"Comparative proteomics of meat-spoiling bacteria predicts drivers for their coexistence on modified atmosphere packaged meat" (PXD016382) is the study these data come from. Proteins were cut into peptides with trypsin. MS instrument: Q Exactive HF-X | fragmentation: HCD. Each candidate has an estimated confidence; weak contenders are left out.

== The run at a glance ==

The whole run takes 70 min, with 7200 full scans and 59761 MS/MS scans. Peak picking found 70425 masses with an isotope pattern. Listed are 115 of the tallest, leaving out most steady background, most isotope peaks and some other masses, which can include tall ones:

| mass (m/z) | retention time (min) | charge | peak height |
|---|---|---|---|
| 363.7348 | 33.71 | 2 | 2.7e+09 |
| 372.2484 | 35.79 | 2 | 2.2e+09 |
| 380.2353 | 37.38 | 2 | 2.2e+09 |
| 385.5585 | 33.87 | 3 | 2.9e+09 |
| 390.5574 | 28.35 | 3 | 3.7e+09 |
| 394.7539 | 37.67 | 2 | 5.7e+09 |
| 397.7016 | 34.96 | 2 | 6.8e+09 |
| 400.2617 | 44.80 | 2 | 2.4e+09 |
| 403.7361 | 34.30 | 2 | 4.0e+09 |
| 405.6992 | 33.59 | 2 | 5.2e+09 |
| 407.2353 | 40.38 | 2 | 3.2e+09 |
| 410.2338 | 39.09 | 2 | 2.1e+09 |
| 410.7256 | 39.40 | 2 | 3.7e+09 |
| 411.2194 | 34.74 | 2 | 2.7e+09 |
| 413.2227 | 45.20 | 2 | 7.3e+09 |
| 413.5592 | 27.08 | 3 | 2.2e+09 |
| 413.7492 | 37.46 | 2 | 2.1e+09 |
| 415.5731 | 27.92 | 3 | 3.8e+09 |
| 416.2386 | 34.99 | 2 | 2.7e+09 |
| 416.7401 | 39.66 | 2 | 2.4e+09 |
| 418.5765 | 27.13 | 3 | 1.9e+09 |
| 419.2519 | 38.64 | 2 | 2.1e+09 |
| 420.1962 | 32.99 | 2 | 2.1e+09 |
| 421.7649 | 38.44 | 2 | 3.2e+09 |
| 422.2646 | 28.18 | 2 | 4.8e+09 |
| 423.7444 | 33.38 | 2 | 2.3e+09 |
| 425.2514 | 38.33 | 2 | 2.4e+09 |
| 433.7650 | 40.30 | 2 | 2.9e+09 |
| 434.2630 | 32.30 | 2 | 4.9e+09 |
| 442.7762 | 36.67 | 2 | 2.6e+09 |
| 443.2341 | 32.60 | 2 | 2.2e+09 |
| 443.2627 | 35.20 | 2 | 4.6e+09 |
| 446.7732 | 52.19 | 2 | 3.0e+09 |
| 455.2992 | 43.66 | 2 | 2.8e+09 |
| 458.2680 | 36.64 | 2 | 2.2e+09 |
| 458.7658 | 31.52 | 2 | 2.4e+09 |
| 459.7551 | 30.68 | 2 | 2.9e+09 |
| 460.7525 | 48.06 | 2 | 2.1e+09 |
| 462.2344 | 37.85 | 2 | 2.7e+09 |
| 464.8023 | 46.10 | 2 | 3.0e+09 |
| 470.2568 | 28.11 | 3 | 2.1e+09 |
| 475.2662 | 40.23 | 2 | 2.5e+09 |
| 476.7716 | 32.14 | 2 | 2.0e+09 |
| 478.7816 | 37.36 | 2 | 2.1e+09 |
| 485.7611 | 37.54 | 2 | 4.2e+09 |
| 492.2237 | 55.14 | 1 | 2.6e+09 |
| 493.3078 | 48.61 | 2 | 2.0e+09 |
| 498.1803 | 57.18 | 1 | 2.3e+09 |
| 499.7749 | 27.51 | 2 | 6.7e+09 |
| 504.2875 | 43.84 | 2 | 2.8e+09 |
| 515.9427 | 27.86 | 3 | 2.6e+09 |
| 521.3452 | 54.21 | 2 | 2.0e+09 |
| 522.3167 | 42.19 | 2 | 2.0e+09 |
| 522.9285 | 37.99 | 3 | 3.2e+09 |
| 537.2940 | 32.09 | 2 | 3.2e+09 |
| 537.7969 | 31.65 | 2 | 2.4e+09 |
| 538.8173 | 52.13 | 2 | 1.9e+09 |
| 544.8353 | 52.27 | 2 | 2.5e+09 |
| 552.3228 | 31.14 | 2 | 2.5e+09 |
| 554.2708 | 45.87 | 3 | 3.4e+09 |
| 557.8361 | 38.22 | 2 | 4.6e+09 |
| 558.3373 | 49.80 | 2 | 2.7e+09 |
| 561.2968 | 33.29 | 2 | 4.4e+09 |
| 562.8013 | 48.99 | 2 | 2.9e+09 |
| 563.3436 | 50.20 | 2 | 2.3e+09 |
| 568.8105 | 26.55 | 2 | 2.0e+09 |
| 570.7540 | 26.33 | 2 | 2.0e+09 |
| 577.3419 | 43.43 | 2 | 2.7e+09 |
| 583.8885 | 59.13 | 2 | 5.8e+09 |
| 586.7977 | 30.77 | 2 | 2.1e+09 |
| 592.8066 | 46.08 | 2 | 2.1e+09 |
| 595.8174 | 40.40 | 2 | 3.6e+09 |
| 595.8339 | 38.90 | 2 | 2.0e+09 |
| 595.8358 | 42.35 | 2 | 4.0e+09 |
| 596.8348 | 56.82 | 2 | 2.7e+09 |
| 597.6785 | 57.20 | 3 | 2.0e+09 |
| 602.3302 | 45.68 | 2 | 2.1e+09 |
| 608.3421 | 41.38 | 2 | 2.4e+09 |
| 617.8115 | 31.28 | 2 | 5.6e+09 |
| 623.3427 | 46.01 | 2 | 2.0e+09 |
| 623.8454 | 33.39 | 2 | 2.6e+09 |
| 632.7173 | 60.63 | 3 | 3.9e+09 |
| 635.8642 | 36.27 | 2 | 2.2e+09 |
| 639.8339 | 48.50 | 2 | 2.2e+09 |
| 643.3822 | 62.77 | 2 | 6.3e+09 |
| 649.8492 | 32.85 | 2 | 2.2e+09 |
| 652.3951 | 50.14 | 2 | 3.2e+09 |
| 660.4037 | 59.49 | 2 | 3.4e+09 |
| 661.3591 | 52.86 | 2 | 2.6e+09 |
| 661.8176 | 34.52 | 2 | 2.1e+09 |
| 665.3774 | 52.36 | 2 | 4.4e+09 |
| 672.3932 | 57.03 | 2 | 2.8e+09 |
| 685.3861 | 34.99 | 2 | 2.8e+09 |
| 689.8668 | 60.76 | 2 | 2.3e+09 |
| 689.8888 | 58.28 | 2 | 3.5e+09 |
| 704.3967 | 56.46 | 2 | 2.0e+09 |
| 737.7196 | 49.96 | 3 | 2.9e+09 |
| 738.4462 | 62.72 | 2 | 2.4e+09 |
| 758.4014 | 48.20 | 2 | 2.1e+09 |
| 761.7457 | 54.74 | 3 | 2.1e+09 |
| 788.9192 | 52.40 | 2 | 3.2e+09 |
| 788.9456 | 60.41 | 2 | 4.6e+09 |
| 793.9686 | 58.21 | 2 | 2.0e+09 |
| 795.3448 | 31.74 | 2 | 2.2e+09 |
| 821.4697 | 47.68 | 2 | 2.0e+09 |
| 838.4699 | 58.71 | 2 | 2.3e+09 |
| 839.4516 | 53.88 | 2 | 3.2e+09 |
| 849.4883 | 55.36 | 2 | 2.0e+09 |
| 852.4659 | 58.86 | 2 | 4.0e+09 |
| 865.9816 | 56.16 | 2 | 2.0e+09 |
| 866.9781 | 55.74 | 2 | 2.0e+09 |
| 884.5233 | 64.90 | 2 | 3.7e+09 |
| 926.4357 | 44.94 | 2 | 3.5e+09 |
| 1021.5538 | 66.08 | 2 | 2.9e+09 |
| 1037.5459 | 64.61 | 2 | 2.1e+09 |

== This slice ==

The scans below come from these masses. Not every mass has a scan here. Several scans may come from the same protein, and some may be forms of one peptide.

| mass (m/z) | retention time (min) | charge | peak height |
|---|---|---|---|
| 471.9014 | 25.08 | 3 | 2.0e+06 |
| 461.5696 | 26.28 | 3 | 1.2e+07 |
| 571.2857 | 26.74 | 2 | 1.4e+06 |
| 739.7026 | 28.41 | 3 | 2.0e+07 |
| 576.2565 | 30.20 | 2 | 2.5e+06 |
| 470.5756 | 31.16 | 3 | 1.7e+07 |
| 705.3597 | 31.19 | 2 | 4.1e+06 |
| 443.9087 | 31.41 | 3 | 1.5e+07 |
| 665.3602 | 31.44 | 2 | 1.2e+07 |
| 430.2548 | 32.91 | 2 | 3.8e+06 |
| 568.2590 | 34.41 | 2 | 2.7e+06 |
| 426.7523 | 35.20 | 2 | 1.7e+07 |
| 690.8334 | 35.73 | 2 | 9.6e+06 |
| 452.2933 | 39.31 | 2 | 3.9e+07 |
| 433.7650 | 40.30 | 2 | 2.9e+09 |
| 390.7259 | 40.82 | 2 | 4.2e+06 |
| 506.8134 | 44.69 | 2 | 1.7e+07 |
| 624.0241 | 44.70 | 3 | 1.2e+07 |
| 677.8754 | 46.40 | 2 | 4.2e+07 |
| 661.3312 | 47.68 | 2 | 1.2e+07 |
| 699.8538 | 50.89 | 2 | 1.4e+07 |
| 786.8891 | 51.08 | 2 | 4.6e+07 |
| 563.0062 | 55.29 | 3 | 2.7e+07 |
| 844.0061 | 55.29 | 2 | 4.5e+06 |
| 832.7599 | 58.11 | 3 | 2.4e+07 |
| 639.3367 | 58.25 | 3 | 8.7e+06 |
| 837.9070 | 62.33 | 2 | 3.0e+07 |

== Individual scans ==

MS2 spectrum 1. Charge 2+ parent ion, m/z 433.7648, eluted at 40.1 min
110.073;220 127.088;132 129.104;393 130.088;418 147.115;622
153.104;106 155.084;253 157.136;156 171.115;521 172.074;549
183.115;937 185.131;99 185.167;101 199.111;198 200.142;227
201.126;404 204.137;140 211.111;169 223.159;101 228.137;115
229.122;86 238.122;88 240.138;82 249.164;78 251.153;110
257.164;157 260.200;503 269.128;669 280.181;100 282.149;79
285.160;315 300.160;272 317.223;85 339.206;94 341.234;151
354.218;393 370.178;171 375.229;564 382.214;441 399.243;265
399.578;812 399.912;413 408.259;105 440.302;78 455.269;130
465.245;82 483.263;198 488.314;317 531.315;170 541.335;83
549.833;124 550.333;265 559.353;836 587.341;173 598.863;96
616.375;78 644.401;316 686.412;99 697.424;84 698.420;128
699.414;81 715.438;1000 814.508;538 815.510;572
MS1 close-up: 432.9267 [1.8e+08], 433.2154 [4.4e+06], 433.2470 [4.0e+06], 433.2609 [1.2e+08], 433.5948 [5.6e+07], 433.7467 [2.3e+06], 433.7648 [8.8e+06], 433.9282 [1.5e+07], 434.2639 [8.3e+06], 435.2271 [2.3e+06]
Ranking:
1) HLADLLGK - 0.60
Protein: Phosphoglycerate kinase (pgk, A0A1D2KJJ8), if the peptide is right
Labelled peaks: H immonium at 110.073 | y1-H2O at 129.104 | y1-NH3 at 130.088 | y1 at 147.115 | y2 at 204.137 | a2 at 223.159 | b2 at 251.153 | y3 at 317.223 | y6 at 616.375
Likely also present: TPGNIVAIRPMK [z=3] - b2 at 199.111 | b4 at 370.178 | b5 at 483.263 | y4 at 531.315 | y5 at 644.401 | y6 at 715.438 | y7 at 814.508

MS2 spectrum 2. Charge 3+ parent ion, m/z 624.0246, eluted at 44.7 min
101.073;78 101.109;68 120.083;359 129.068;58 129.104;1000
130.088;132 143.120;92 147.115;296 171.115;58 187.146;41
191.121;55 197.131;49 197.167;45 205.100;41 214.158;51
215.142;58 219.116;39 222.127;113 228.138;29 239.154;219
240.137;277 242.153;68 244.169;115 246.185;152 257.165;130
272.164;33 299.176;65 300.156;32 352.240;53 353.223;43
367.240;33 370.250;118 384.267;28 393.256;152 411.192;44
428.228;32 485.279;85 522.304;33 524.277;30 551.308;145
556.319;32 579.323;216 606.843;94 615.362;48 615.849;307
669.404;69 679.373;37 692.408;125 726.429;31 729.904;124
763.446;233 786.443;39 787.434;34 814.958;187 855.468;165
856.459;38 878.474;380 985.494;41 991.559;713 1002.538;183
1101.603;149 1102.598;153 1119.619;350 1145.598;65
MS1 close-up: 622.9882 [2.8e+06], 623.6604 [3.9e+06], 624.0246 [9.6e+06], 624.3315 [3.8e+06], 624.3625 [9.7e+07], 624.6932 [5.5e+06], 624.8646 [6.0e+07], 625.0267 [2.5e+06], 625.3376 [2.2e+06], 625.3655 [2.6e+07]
Ranking:
1) AGIGITLVDDKNVQTTPK - 0.99
Protein: endopeptidase La (BTBSAS_30090, A0A1D2LHV6)
Labelled peaks: a2 at 101.073 | K immonium at 101.109 | b2 at 129.068 | y1-H2O at 129.104 | y1-NH3 at 130.088 | y1 at 147.115 | a3 at 214.158 | b3 at 242.153 | y2 at 244.169 | b4 at 299.176 | y5-H2O at 556.319 | y12++ at 679.373 | y13++ at 729.904 | y14++ at 786.443 | y7 at 787.434 | y15++ at 814.958 | y10 at 1145.598

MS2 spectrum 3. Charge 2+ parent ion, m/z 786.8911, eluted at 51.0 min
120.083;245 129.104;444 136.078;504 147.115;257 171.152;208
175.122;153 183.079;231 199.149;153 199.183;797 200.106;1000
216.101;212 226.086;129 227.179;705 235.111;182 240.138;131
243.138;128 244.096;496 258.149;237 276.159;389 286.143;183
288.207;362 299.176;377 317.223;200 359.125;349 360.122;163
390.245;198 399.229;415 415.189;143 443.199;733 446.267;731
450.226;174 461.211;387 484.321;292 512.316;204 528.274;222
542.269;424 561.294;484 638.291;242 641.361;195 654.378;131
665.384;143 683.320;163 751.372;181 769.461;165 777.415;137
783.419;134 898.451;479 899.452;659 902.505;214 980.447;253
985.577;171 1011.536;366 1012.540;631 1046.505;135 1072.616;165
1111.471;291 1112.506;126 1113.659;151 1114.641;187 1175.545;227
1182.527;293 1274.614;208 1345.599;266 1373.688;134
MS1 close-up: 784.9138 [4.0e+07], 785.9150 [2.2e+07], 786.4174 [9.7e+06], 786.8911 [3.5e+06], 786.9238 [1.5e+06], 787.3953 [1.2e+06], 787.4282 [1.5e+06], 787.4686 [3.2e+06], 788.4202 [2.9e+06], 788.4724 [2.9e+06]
Ranking:
1) AQVVETYVFMEEK - 0.90
Protein: NAD(P)H-dependent oxidoreductase (CNY62_03520, A0A1D2KBC5)
Labelled peaks: F immonium at 120.083 | y1-H2O at 129.104 | Y immonium at 136.078 | y1 at 147.115 | b2-NH3 at 183.079 | b2 at 200.106 | y2-H2O at 258.149 | y2 at 276.159 | b3 at 299.176 | y5 at 683.320 | y12++ at 751.372 | y8 at 1046.505 | y9 at 1175.545 | y10 at 1274.614 | y11 at 1373.688
Likely also present: ILYAMNDLGMTSDK [z=2] - b2 at 227.179 | b3 at 390.245 | y4 at 450.226 | y6 at 638.291 | y9 at 980.447 | y11 at 1182.527 | y12 at 1345.599

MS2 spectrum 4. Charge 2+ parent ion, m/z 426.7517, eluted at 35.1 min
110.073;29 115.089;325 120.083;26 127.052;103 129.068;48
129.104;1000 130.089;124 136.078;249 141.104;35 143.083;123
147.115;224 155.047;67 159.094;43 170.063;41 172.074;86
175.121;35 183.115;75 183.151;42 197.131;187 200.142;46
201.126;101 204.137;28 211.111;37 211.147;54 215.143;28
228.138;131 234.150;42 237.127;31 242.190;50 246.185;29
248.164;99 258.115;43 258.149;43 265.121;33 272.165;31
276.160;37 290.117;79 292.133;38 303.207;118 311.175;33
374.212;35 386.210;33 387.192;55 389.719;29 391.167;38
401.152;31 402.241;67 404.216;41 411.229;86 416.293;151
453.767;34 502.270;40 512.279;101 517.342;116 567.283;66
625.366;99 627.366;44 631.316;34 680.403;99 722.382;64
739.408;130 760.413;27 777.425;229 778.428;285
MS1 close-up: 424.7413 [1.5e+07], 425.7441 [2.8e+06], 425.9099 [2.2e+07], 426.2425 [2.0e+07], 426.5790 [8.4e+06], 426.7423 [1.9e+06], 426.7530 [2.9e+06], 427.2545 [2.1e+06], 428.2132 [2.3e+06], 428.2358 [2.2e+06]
Ranking:
1) INITYTK - 0.99
Protein: endopeptidase La (BTBSAS_30090, A0A1D2LHV6)
Labelled peaks: y1-H2O at 129.104 | y1-NH3 at 130.089 | Y immonium at 136.078 | y1 at 147.115 | a2 at 200.142 | b2-NH3 at 211.111 | b2 at 228.138 | y2 at 248.164 | y3 at 411.229 | y4 at 512.279 | y5 at 625.366 | y6-NH3 at 722.382 | y6 at 739.408
Likely also present: GNYTLGVK [z=2] - b2 at 172.074 | y2 at 246.185 | y3 at 303.207 | y4 at 416.293 | y5 at 517.342 | y6 at 680.403

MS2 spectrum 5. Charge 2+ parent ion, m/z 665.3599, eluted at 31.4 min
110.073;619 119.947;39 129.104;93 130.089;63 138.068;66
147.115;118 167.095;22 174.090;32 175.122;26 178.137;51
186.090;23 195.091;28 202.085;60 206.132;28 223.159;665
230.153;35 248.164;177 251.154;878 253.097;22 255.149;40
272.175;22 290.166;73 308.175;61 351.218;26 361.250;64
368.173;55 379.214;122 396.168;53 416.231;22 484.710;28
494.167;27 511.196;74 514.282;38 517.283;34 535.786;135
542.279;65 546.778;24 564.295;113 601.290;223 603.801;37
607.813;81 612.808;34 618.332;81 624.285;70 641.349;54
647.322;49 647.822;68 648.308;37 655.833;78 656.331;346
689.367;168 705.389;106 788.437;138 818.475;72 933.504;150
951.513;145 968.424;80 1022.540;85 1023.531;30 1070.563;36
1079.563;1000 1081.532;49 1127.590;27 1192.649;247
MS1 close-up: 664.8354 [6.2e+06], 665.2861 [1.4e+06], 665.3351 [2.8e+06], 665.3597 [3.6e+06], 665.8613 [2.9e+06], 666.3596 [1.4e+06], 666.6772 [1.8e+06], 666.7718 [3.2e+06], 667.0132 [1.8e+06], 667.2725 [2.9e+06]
Ranking:
1) HLGAYVATTGSPR - 0.99
Protein: NADPH:quinone reductase (CNY62_03590, A0A1D2KBN5)
Labelled peaks: H immonium at 110.073 | y1 at 175.122 | a2 at 223.159 | b2 at 251.154 | y2-NH3 at 255.149 | y2 at 272.175 | b3-H2O at 290.166 | b3 at 308.175 | a4 at 351.218 | b4 at 379.214 | y4 at 416.231 | a5 at 514.282 | y5 at 517.283 | b5 at 542.279 | y6 at 618.332 | b6 at 641.349 | y7 at 689.367 | y8 at 788.437 | y10 at 1022.540 | y11 at 1079.563 | y12 at 1192.649
Likely also present: NSGHDISQELTK [z=2] - y1 at 147.115 | b2 at 202.085 | y2 at 248.164 | y3 at 361.250 | b4 at 396.168 | b5 at 511.196 | b6 at 624.285 | y6 at 705.389 | y7 at 818.475 | y8 at 933.504 | b9 at 968.424 | y9 at 1070.563 | y10 at 1127.590

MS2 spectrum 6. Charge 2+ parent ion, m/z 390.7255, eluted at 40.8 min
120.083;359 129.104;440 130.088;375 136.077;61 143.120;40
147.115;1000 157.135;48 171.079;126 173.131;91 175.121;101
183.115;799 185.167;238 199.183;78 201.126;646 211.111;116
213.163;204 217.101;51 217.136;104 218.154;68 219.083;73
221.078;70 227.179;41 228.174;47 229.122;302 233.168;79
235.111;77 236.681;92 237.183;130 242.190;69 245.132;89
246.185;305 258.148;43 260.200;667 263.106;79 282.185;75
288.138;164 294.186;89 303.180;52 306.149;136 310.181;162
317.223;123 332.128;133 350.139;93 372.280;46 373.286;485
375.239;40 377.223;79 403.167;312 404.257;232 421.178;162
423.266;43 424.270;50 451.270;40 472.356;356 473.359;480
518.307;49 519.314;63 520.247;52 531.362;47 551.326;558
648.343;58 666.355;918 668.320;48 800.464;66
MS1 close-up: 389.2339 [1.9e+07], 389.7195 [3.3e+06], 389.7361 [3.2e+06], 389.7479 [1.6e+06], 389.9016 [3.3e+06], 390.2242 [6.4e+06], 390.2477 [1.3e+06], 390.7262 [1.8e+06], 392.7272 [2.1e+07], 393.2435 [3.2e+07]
Ranking: none found

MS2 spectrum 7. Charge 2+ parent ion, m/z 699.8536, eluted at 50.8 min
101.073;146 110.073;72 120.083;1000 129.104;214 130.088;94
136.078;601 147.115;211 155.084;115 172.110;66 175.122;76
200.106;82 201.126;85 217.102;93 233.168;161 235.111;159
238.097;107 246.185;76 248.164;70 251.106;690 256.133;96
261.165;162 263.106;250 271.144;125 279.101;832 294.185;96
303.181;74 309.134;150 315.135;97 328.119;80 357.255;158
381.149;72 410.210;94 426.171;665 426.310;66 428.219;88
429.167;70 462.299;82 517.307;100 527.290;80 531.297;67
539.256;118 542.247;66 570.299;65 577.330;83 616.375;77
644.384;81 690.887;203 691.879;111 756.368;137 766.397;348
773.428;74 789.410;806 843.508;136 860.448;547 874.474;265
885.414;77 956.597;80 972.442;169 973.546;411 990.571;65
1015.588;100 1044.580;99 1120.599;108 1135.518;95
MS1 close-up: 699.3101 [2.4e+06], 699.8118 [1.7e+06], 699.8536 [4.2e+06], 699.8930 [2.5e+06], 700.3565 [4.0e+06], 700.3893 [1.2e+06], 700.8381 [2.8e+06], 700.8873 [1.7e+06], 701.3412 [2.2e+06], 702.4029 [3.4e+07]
Ranking:
1) DYFLAPDDTITK - 0.99
Protein: endopeptidase La (BTBSAS_30090, A0A1D2LHV6)
Labelled peaks: F immonium at 120.083 | y1-H2O at 129.104 | y1-NH3 at 130.088 | Y immonium at 136.078 | y1 at 147.115 | int. FL-CO at 233.168 | y2 at 248.164 | a2 at 251.106 | int. FL at 261.165 | b2 at 279.101 | int. PDD at 328.119 | b3 at 426.171 | int. PDDT at 429.167 | y4 at 462.299 | b4 at 539.256 | y5 at 577.330 | y7 at 789.410 | y8 at 860.448 | y10 at 1120.599
Likely also present: QADQLNLVAEAVK [z=2] - b2 at 200.106 | y2 at 246.185 | b3 at 315.135 | y5 at 517.307 | y6 at 616.375 | y8 at 843.508 | y9 at 956.597

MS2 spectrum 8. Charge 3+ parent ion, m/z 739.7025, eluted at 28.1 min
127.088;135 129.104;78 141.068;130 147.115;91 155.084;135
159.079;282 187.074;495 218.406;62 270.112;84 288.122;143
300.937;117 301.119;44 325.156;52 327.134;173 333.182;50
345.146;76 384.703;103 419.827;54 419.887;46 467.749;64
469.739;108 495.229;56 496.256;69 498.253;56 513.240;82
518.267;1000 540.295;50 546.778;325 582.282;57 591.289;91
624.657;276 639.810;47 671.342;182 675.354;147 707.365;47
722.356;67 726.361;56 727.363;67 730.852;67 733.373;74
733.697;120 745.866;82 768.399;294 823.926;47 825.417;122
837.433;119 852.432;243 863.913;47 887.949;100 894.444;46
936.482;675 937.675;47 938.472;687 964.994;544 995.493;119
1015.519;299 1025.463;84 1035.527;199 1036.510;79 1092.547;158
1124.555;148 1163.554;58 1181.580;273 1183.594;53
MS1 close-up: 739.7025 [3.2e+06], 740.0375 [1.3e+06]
Ranking: no reliable match

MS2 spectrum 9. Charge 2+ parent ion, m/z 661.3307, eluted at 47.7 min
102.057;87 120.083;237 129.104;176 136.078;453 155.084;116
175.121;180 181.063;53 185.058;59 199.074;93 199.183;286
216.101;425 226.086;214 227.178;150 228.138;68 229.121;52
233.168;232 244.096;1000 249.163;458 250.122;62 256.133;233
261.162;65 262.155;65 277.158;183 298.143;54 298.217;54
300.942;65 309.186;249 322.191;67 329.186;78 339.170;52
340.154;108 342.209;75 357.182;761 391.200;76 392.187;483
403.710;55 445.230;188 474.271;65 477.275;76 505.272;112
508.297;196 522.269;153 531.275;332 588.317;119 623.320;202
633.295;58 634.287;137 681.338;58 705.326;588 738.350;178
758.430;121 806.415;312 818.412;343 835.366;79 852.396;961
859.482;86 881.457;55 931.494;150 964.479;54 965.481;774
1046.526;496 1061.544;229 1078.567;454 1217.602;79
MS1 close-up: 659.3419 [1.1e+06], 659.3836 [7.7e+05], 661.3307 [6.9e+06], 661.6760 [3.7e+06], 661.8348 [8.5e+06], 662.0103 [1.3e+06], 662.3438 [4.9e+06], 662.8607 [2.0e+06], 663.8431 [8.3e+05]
Ranking:
1) NELINDDSVFR - 0.99
Protein: NAD(P)H-dependent oxidoreductase (CNY62_03520, A0A1D2KBC5)
Labelled peaks: E immonium at 102.057 | F immonium at 120.083 | y1 at 175.121 | int. LI-CO at 199.183 | a2 at 216.101 | b2-H2O at 226.086 | int. LI at 227.178 | int. IN at 228.138 | b2 at 244.096 | y2 at 322.191 | a3 at 329.186 | b3-H2O at 339.170 | b3-NH3 at 340.154 | b3 at 357.182 | y4 at 508.297 | y9-NH3++ at 531.275 | y5 at 623.320 | y6 at 738.350 | y7-NH3 at 835.366 | y7 at 852.396 | y8 at 965.481 | y9-NH3 at 1061.544 | y9 at 1078.567
Likely also present: YLDLIANEESR [z=2] - y2 at 262.155 | b2 at 277.158 | y3 at 391.200 | b3 at 392.187 | b4 at 505.272 | y5 at 634.287 | y6 at 705.326 | y7 at 818.412 | y8 at 931.494 | y9 at 1046.526

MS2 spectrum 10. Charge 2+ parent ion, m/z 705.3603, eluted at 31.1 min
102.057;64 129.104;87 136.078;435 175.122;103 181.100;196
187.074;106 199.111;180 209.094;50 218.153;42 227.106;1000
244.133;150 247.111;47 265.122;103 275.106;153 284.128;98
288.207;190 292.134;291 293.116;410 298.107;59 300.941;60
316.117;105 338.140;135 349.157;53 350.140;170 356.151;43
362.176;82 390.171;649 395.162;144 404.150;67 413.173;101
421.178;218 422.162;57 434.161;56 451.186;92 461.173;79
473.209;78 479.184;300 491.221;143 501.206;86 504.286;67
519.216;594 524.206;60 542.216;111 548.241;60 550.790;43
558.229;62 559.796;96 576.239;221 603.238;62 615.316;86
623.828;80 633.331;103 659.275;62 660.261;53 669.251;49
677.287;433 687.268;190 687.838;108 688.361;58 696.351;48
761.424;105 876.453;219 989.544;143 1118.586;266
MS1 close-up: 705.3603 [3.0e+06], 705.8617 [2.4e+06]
Ranking:
1) YQEIDKESEIR - 0.99
Protein: endopeptidase La (BTBSAS_30090, A0A1D2LHV6)
Labelled peaks: E immonium at 102.057 | Y immonium at 136.078 | y1 at 175.122 | b2-NH3 at 275.106 | y2 at 288.207 | b2 at 292.134 | b3-NH3 at 404.150 | b3 at 421.178 | y4 at 504.286 | y9-H2O++ at 550.790 | y9++ at 559.796 | y5-H2O at 615.316 | y10++ at 623.828 | y5 at 633.331 | precursor-H2O++ at 696.351 | y6 at 761.424 | y7 at 876.453 | y8 at 989.544 | y9 at 1118.586

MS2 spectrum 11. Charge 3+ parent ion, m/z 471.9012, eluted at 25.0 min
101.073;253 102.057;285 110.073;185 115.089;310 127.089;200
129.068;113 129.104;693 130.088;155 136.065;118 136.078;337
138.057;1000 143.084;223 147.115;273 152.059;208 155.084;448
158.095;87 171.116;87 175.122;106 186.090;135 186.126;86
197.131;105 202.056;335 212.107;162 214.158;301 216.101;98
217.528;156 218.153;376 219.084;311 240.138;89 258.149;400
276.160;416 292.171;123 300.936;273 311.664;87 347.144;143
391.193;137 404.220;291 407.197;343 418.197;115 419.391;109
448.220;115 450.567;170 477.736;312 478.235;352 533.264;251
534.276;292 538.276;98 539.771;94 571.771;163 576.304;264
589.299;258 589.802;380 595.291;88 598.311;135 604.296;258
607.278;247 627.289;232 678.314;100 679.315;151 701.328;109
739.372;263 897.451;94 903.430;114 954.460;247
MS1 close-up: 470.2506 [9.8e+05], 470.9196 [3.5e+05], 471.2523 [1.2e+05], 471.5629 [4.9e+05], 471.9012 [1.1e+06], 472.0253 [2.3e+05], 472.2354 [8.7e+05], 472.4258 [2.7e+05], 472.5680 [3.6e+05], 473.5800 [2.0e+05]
Ranking:
1) AM(ox)QISQYGKDEK - 0.99
Protein: NADPH:quinone reductase (CNY62_03590, A0A1D2KBN5)
Labelled peaks: Q immonium at 101.073 | E immonium at 102.057 | y1-H2O at 129.104 | y1-NH3 at 130.088 | Y immonium at 136.078 | y1 at 147.115 | b2-CH4SO at 155.084 | b2 at 219.084 | y2-H2O at 258.149 | y2 at 276.160 | b3 at 347.144 | y3 at 391.193 | y11+++ at 448.220 | precursor-CH4SO+++ at 450.567 | y8++ at 477.736 | y8++ 13C at 478.235 | y9++ at 534.276 | y5 at 576.304 | y10-H2O++ at 589.299 | y10-NH3++ at 589.802 | y10++ at 598.311 | y6 at 739.372 | y8 at 954.460

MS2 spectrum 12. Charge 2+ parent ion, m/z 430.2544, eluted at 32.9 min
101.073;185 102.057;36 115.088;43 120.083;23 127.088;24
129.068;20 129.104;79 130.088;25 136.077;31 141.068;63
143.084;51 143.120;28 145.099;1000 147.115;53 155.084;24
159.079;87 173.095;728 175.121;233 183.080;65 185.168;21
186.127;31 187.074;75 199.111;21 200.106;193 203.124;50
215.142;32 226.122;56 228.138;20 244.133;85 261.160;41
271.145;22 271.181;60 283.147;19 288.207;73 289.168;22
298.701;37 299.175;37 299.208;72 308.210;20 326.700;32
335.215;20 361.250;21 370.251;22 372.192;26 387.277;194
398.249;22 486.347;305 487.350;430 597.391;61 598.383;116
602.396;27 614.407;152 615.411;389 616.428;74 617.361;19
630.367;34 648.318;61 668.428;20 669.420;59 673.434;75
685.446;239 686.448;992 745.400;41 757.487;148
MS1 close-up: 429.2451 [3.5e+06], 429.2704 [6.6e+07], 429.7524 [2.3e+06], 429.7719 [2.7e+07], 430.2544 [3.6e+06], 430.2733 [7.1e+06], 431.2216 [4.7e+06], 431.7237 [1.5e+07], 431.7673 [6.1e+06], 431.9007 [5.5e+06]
Ranking:
1) GEALQTLK - 0.90
Protein: 16S rRNA (Guanine(966)-N(2))-methyltransferase RsmD (rsmD, A0A1D2KPV4)
Labelled peaks: Q immonium at 101.073 | E immonium at 102.057 | y1-H2O at 129.104 | y1-NH3 at 130.088 | y1 at 147.115 | a2 at 159.079 | b2 at 187.074 | y3 at 361.250 | y5 at 602.396 | y6 at 673.434
Likely also present: TAAQVVIR [z=2] - b2 at 173.095 | y1 at 175.121 | b3 at 244.133 | y2 at 288.207 | b4 at 372.192 | y3 at 387.277 | y4 at 486.347 | y5 at 614.407 | y6 at 685.446

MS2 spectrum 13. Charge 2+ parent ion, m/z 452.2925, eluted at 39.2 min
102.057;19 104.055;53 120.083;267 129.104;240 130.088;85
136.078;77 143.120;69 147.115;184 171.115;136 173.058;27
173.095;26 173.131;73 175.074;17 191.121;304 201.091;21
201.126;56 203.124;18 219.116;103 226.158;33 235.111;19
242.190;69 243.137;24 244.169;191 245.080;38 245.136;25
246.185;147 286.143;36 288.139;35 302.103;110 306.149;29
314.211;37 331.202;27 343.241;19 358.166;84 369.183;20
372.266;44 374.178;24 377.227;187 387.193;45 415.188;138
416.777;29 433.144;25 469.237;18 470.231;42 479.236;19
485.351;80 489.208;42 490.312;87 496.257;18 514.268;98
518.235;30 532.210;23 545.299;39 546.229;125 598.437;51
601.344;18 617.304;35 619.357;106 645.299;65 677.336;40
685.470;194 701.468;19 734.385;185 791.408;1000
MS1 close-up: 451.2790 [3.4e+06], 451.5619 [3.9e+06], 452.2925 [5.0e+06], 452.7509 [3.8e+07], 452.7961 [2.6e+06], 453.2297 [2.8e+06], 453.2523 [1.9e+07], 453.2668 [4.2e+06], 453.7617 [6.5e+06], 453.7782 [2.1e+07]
Ranking:
1) AFSILKPK - 0.95
Protein: NADPH:quinone reductase (CNY62_03590, A0A1D2KBN5)
Labelled peaks: F immonium at 120.083 | y1-H2O at 129.104 | y1-NH3 at 130.088 | y1 at 147.115 | a2 at 191.121 | b2 at 219.116 | y2-H2O at 226.158 | y2 at 244.169 | b3-H2O at 288.139 | b3 at 306.149 | int. SIL at 314.211 | y6++ at 343.241 | y3 at 372.266 | y7++ at 416.777 | y4 at 485.351 | y5 at 598.437 | y6 at 685.470

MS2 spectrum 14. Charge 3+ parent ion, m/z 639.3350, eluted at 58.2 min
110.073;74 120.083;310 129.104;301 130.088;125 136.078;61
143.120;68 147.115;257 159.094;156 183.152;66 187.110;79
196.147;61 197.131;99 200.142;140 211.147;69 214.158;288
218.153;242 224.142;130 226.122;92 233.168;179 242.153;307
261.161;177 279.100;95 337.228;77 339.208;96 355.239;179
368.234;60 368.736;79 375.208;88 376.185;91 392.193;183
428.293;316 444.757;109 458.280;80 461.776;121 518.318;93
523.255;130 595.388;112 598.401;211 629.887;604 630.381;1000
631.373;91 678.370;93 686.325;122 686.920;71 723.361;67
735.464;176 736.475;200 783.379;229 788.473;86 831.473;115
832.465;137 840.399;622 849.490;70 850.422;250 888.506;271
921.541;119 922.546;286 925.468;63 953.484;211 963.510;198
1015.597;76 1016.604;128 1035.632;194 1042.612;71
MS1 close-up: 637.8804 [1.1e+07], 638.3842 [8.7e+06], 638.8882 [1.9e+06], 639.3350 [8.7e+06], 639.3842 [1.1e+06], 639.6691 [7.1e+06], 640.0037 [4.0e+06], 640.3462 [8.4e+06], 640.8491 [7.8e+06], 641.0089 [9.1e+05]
Ranking:
1) IKESMFNIIGPYFDGGK - 0.99
Protein: 16S rRNA (Guanine(966)-N(2))-methyltransferase RsmD (rsmD, A0A1D2KPV4)
Labelled peaks: F immonium at 120.083 | y1-H2O at 129.104 | y1-NH3 at 130.088 | Y immonium at 136.078 | y1 at 147.115 | y2-NH3 at 187.110 | y3 at 261.161 | int. FNI at 375.208 | y4 at 376.185 | y7++ at 392.193 | y5 at 523.255 | y6 at 686.325 | y7 at 783.379 | y8 at 840.399 | b7 at 850.422 | y9 at 953.484 | b8 at 963.510

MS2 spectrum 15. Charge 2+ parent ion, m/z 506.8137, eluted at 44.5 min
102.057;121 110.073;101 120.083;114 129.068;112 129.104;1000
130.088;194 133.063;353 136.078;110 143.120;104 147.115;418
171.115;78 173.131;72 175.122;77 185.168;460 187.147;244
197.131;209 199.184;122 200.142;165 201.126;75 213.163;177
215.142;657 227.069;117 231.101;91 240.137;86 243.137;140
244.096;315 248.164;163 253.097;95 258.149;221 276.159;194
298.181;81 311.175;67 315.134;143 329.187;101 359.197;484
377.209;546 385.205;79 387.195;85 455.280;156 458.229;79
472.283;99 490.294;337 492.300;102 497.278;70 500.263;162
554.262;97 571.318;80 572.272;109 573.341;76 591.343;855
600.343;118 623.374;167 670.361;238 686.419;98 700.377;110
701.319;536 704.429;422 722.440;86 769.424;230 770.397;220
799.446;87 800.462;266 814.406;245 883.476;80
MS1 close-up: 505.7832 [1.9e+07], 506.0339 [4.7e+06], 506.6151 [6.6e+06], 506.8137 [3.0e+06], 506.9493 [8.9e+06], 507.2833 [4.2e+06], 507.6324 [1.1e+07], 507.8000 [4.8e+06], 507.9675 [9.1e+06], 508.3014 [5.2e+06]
Ranking:
1) IVSIAGIPDK - 0.99
Protein: NADPH:quinone reductase (CNY62_03590, A0A1D2KBN5)
Labelled peaks: y1-H2O at 129.104 | y1-NH3 at 130.088 | y1 at 147.115 | a2 at 185.168 | b2 at 213.163 | y3 at 359.197 | y4 at 472.283 | y6 at 600.343 | y8 at 800.462
Likely also present: DQAKEEILTLTEK [z=3] - b2 at 244.096 | y2 at 276.159 | b3 at 315.134 | y3 at 377.209 | y4 at 490.294 | b5 at 572.272 | y5 at 591.343 | b6 at 701.319 | y6 at 704.429 | b7 at 814.406

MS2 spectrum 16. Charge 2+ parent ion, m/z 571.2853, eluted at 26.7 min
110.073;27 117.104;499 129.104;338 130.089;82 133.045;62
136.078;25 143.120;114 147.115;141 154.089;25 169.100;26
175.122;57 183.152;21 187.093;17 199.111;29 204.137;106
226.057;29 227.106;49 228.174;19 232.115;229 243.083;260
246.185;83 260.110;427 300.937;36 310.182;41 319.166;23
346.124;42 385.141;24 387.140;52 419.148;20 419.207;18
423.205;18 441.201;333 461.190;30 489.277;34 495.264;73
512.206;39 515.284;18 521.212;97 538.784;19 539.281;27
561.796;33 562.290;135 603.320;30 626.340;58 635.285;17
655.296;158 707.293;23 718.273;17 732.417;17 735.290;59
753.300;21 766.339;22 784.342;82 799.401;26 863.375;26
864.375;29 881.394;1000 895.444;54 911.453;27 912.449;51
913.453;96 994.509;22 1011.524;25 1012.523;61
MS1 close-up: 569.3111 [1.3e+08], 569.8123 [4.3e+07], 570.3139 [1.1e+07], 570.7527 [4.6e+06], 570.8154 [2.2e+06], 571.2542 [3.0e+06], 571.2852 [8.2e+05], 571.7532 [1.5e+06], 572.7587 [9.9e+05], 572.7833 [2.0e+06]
Ranking:
1) EGDTIHAVDGK - 0.60
Protein: endopeptidase La (BTBSAS_30090, A0A1D2LHV6), if the peptide is right
Labelled peaks: H immonium at 110.073 | y1-NH3 at 130.089 | y1 at 147.115 | y2 at 204.137 | y3 at 319.166 | b4-H2O at 385.141 | b6-H2O at 635.285 | y10-H2O at 994.509 | y10 at 1012.523

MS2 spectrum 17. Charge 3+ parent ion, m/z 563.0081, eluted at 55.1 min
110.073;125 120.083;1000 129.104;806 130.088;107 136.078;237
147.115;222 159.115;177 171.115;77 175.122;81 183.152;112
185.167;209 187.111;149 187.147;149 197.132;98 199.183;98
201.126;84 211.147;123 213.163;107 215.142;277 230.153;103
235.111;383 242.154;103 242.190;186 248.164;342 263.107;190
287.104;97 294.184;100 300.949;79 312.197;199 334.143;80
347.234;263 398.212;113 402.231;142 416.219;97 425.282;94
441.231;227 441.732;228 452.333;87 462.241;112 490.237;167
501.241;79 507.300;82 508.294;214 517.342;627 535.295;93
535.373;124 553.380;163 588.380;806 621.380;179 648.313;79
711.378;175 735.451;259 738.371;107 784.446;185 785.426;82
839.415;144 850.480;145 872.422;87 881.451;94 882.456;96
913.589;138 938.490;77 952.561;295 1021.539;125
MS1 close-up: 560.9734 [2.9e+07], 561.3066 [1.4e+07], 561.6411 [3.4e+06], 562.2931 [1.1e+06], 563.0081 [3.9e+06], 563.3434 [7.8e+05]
Ranking:
1) KLPLTLGNDFAGIVTK - 0.99
Protein: NADPH:quinone reductase (CNY62_03590, A0A1D2KBN5)
Labelled peaks: F immonium at 120.083 | y1-H2O at 129.104 | y1-NH3 at 130.088 | y1 at 147.115 | y2-H2O at 230.153 | int. AGI at 242.154 | b2 at 242.190 | y2 at 248.164 | int. GND at 287.104 | int. PLT-H2O at 294.184 | int. PLT at 312.197 | int. DFA at 334.143 | y3 at 347.234 | int. LPLT at 425.282 | b4 at 452.333 | y5 at 517.342 | b5-H2O at 535.373 | b5 at 553.380 | y6 at 588.380 | y7 at 735.451 | y8 at 850.480 | b9 at 952.561 | y10 at 1021.539

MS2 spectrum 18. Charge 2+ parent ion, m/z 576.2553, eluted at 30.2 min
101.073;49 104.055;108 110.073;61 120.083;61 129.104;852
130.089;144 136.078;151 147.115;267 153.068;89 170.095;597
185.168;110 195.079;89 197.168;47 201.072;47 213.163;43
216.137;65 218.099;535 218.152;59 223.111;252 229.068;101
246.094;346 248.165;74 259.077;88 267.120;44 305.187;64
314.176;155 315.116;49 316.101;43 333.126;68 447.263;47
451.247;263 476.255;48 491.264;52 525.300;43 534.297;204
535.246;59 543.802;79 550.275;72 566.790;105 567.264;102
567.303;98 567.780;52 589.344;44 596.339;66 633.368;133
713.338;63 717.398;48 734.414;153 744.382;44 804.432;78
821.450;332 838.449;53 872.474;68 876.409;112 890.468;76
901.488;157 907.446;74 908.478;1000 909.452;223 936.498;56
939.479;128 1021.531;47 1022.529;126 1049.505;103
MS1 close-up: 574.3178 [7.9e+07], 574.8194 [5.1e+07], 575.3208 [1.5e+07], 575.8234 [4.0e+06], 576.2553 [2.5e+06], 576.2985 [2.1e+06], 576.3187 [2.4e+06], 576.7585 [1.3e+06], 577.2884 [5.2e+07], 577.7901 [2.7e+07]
Ranking:
1) QM(ox)YYMNSAK - 0.90
Protein: endopeptidase La (BTBSAS_30090, A0A1D2LHV6)
Labelled peaks: a1 at 101.073 | M immonium at 104.055 | y1-H2O at 129.104 | y1-NH3 at 130.089 | Y immonium at 136.078 | y1 at 147.115 | y2 at 218.152 | b2-NH3 at 259.077 | y3 at 305.187 | y5 at 550.275 | y6 at 713.338 | y7 at 876.409
Likely also present: SYPSQLSGGQK [z=2] - y5 at 476.255 | y6 at 589.344 | y7 at 717.398 | y8 at 804.432 | y9 at 901.488

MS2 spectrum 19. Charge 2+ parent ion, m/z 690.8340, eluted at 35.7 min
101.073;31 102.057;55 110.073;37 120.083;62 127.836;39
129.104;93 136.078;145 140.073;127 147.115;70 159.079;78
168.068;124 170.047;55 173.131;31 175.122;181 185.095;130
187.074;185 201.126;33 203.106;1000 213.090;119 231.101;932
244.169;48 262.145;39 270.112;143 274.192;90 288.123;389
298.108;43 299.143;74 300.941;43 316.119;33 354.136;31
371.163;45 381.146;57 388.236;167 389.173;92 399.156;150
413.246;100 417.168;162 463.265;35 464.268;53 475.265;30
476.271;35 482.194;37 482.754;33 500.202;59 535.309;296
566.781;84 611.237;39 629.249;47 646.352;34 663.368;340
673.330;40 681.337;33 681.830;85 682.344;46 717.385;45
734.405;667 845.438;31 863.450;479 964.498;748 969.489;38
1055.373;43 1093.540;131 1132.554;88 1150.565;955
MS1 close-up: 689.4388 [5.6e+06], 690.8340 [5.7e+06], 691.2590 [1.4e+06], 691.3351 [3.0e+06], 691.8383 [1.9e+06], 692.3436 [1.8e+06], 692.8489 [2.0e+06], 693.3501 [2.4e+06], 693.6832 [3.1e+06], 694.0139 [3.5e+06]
Ranking:
1) TEGETEAQFNVR - 0.99
Protein: endopeptidase La (BTBSAS_30090, A0A1D2LHV6)
Labelled peaks: Q immonium at 101.073 | E immonium at 102.057 | F immonium at 120.083 | int. EG-CO at 159.079 | y1 at 175.122 | int. EG at 187.074 | a2 at 203.106 | b2-H2O at 213.090 | b2 at 231.101 | b3-H2O at 270.112 | y2 at 274.192 | b3 at 288.123 | int. EGE-H2O at 298.108 | int. EGE at 316.119 | y3 at 388.236 | a4 at 389.173 | b4-H2O at 399.156 | b4 at 417.168 | y8++ at 482.754 | b5-H2O at 500.202 | y4 at 535.309 | y10-H2O++ at 566.781 | b6-H2O at 629.249 | y5 at 663.368 | precursor-H2O++ at 681.830 | y6-NH3 at 717.385 | y6 at 734.405 | y7-H2O at 845.438 | y7 at 863.450 | y8 at 964.498 | y9 at 1093.540 | y10-H2O at 1132.554 | y10 at 1150.565

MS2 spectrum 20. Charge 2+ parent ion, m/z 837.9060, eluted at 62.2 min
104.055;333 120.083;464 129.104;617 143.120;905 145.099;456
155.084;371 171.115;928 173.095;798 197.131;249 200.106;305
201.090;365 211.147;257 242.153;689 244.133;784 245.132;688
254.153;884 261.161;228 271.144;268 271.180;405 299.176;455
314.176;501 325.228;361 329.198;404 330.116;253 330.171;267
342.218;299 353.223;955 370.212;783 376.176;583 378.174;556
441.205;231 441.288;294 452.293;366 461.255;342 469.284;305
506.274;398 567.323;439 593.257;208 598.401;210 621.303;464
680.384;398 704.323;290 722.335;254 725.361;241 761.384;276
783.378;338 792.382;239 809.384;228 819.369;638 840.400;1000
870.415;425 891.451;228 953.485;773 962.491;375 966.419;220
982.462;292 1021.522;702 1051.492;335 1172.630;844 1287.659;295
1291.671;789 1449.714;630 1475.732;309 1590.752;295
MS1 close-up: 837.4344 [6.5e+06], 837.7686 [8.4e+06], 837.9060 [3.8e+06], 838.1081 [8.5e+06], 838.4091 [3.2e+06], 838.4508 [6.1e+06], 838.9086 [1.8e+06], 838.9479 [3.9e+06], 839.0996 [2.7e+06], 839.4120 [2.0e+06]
Compared with scan 14, this peptide measures about 241.19 Da lighter. The peaks in common include scan 14's y3, y7, y8 and y9.
Ranking:
1) ESMFNIIGPYFDGGK - 0.90
Protein: 16S rRNA (Guanine(966)-N(2))-methyltransferase RsmD (rsmD, A0A1D2KPV4)
Labelled peaks: M immonium at 104.055 | F immonium at 120.083 | y1-H2O at 129.104 | y3-NH3 at 244.133 | y3 at 261.161 | b3-H2O at 330.116 | b6-H2O at 704.323 | y7 at 783.378 | y8 at 840.400 | y9 at 953.485
Likely also present: AELAPLVMDYMIPGR [z=2] - b2 at 201.090 | b3 at 314.176 | y3 at 329.198 | y8 at 982.462 | y11 at 1291.671

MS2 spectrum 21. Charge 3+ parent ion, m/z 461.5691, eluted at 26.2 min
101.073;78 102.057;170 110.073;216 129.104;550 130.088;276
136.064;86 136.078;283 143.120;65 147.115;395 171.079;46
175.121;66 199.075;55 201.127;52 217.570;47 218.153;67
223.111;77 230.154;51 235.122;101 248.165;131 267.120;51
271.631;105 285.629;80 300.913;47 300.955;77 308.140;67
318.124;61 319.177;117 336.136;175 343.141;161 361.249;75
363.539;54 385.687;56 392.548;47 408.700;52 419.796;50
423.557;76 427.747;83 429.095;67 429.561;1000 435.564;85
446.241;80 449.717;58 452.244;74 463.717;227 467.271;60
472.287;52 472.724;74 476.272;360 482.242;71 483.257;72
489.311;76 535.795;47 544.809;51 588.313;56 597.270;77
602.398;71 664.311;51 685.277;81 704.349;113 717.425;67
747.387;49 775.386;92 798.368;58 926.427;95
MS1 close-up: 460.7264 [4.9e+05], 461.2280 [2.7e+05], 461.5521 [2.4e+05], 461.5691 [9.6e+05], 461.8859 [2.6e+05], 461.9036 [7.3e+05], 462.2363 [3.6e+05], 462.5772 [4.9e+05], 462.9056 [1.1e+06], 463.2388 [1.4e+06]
Ranking: unknown

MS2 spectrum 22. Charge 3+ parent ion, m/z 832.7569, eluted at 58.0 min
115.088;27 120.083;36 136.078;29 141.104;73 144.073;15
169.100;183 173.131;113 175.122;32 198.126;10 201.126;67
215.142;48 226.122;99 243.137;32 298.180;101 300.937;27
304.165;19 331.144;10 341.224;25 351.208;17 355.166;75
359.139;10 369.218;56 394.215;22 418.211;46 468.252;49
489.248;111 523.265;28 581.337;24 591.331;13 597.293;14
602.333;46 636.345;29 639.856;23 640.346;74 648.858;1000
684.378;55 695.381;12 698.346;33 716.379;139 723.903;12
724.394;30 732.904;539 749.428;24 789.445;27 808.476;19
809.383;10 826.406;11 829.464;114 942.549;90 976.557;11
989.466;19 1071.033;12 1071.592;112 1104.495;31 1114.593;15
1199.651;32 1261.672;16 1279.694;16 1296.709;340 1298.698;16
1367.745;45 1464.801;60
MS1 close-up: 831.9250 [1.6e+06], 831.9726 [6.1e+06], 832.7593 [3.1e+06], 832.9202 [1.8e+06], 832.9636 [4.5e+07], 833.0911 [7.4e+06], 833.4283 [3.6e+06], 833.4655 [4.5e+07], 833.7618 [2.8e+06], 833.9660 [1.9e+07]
Ranking:
1) ELINSLHPDLFIDYQTTDFSK - 0.90
Protein: NADPH:quinone reductase (CNY62_03590, A0A1D2KBN5)
Labelled peaks: F immonium at 120.083 | Y immonium at 136.078 | a2 at 215.142 | b2 at 243.137 | y5 at 597.293 | b11++ at 640.346 | y6 at 698.346 | b7-H2O at 789.445 | y7-NH3 at 809.383 | y7 at 826.406 | y8 at 989.466 | y18++ at 1071.033 | y9 at 1104.495 | b10-H2O at 1114.593 | b11-H2O at 1261.672 | b11 at 1279.694

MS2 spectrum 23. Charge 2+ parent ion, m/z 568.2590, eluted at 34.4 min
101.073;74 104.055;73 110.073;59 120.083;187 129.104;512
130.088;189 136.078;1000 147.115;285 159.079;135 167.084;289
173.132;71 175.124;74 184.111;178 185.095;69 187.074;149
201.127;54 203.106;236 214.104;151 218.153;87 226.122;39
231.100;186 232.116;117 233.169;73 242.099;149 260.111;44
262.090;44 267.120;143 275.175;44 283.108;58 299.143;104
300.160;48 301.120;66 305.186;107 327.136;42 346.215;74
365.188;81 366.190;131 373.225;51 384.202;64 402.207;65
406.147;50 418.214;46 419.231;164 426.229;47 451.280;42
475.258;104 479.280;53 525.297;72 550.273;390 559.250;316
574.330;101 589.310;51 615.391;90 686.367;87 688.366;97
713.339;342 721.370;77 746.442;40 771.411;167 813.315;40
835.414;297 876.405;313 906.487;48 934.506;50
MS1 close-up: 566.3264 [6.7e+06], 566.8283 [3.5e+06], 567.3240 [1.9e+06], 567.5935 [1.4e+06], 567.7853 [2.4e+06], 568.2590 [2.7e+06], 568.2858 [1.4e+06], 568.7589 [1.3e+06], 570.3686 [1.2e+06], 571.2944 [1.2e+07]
Relative to scan 18, the neutral mass is about 15.99 Da lighter. Shared peaks include that scan's y1, y2, y3, y5, y6 and y7.
Ranking:
1) QMYYMNSAK - 0.99
Protein: endopeptidase La (BTBSAS_30090, A0A1D2LHV6)
Labelled peaks: a1 at 101.073 | M immonium at 104.055 | y1-H2O at 129.104 | y1-NH3 at 130.088 | Y immonium at 136.078 | y1 at 147.115 | int. SA at 159.079 | y2-NH3 at 201.127 | y2 at 218.153 | a2 at 232.116 | b2-H2O at 242.099 | b2 at 260.111 | int. YY-CO at 299.143 | y3 at 305.186 | int. YY at 327.136 | y4-NH3 at 402.207 | b3-NH3 at 406.147 | y4 at 419.231 | y5 at 550.273 | precursor-H2O++ at 559.250 | y6 at 713.339 | b6-H2O at 813.315 | y7 at 876.405
Likely also present: DAINM(ox)VEAGAK [z=2] - b2 at 187.074 | y3 at 275.175 | b3 at 300.160 | y4 at 346.215 | y5 at 475.258 | y6 at 574.330 | y7 at 721.370 | y8 at 835.414

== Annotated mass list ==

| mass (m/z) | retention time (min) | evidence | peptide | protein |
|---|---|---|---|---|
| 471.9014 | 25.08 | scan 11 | AM(ox)QISQYGKDEK | NADPH:quinone reductase (A0A1D2KBN5) |
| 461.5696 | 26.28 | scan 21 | unknown | - |
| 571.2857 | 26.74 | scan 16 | EGDTIHAVDGK (uncertain) | endopeptidase La (A0A1D2LHV6), if the peptide is right |
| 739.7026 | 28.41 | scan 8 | unknown | - |
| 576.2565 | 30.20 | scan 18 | QM(ox)YYMNSAK | endopeptidase La (A0A1D2LHV6) |
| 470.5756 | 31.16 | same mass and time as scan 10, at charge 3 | YQEIDKESEIR | endopeptidase La (A0A1D2LHV6) |
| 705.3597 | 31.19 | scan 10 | YQEIDKESEIR | endopeptidase La (A0A1D2LHV6) |
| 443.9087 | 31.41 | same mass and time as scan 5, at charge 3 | HLGAYVATTGSPR | NADPH:quinone reductase (A0A1D2KBN5) |
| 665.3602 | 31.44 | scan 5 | HLGAYVATTGSPR | NADPH:quinone reductase (A0A1D2KBN5) |
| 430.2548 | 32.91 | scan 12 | GEALQTLK | rsmD |
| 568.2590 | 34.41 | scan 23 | QMYYMNSAK | endopeptidase La (A0A1D2LHV6) |
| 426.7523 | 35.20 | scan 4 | INITYTK | endopeptidase La (A0A1D2LHV6) |
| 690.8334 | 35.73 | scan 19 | TEGETEAQFNVR | endopeptidase La (A0A1D2LHV6) |
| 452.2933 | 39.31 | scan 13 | AFSILKPK | NADPH:quinone reductase (A0A1D2KBN5) |
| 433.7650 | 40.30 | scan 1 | HLADLLGK (uncertain) | pgk, if the peptide is right |
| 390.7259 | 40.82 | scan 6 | unknown | - |
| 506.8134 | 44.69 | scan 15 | IVSIAGIPDK | NADPH:quinone reductase (A0A1D2KBN5) |
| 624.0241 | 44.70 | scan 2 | AGIGITLVDDKNVQTTPK | endopeptidase La (A0A1D2LHV6) |
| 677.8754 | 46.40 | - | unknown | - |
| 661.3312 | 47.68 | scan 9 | NELINDDSVFR | NAD(P)H-dependent oxidoreductase (A0A1D2KBC5) |
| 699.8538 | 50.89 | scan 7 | DYFLAPDDTITK | endopeptidase La (A0A1D2LHV6) |
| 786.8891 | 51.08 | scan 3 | AQVVETYVFMEEK | NAD(P)H-dependent oxidoreductase (A0A1D2KBC5) |
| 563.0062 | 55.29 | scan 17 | KLPLTLGNDFAGIVTK | NADPH:quinone reductase (A0A1D2KBN5) |
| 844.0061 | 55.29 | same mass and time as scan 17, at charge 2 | KLPLTLGNDFAGIVTK | NADPH:quinone reductase (A0A1D2KBN5) |
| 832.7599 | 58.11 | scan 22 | ELINSLHPDLFIDYQTTDFSK | NADPH:quinone reductase (A0A1D2KBN5) |
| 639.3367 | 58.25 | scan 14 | IKESMFNIIGPYFDGGK | rsmD |
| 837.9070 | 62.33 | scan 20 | ESMFNIIGPYFDGGK | rsmD |

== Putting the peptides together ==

- Scans 2, 4, 7, 10, 18, 19 and 23: 6 peptides of endopeptidase La (BTBSAS_30090, A0A1D2LHV6). These scans cover residues 78-109, 179-185, 207-224 and 291-302 of its 352 residues. Scan 16 may belong here too.
- Scans 3 and 9: 2 peptides of NAD(P)H-dependent oxidoreductase (CNY62_03520, A0A1D2KBC5). These scans cover residues 133-145 and 150-160 of its 188 residues.
- Scans 5, 11, 13, 15, 17 and 22: 6 peptides of NADPH:quinone reductase (CNY62_03590, A0A1D2KBN5). These scans cover residues 3-14, 58-73, 167-179, 182-202, 222-229 and 232-241 of its 337 residues.
- Scans 12, 14 and 20: 3 peptides of 16S rRNA (Guanine(966)-N(2))-methyltransferase RsmD (rsmD, A0A1D2KPV4). These scans cover residues 28-44 and 98-105 of its 184 residues.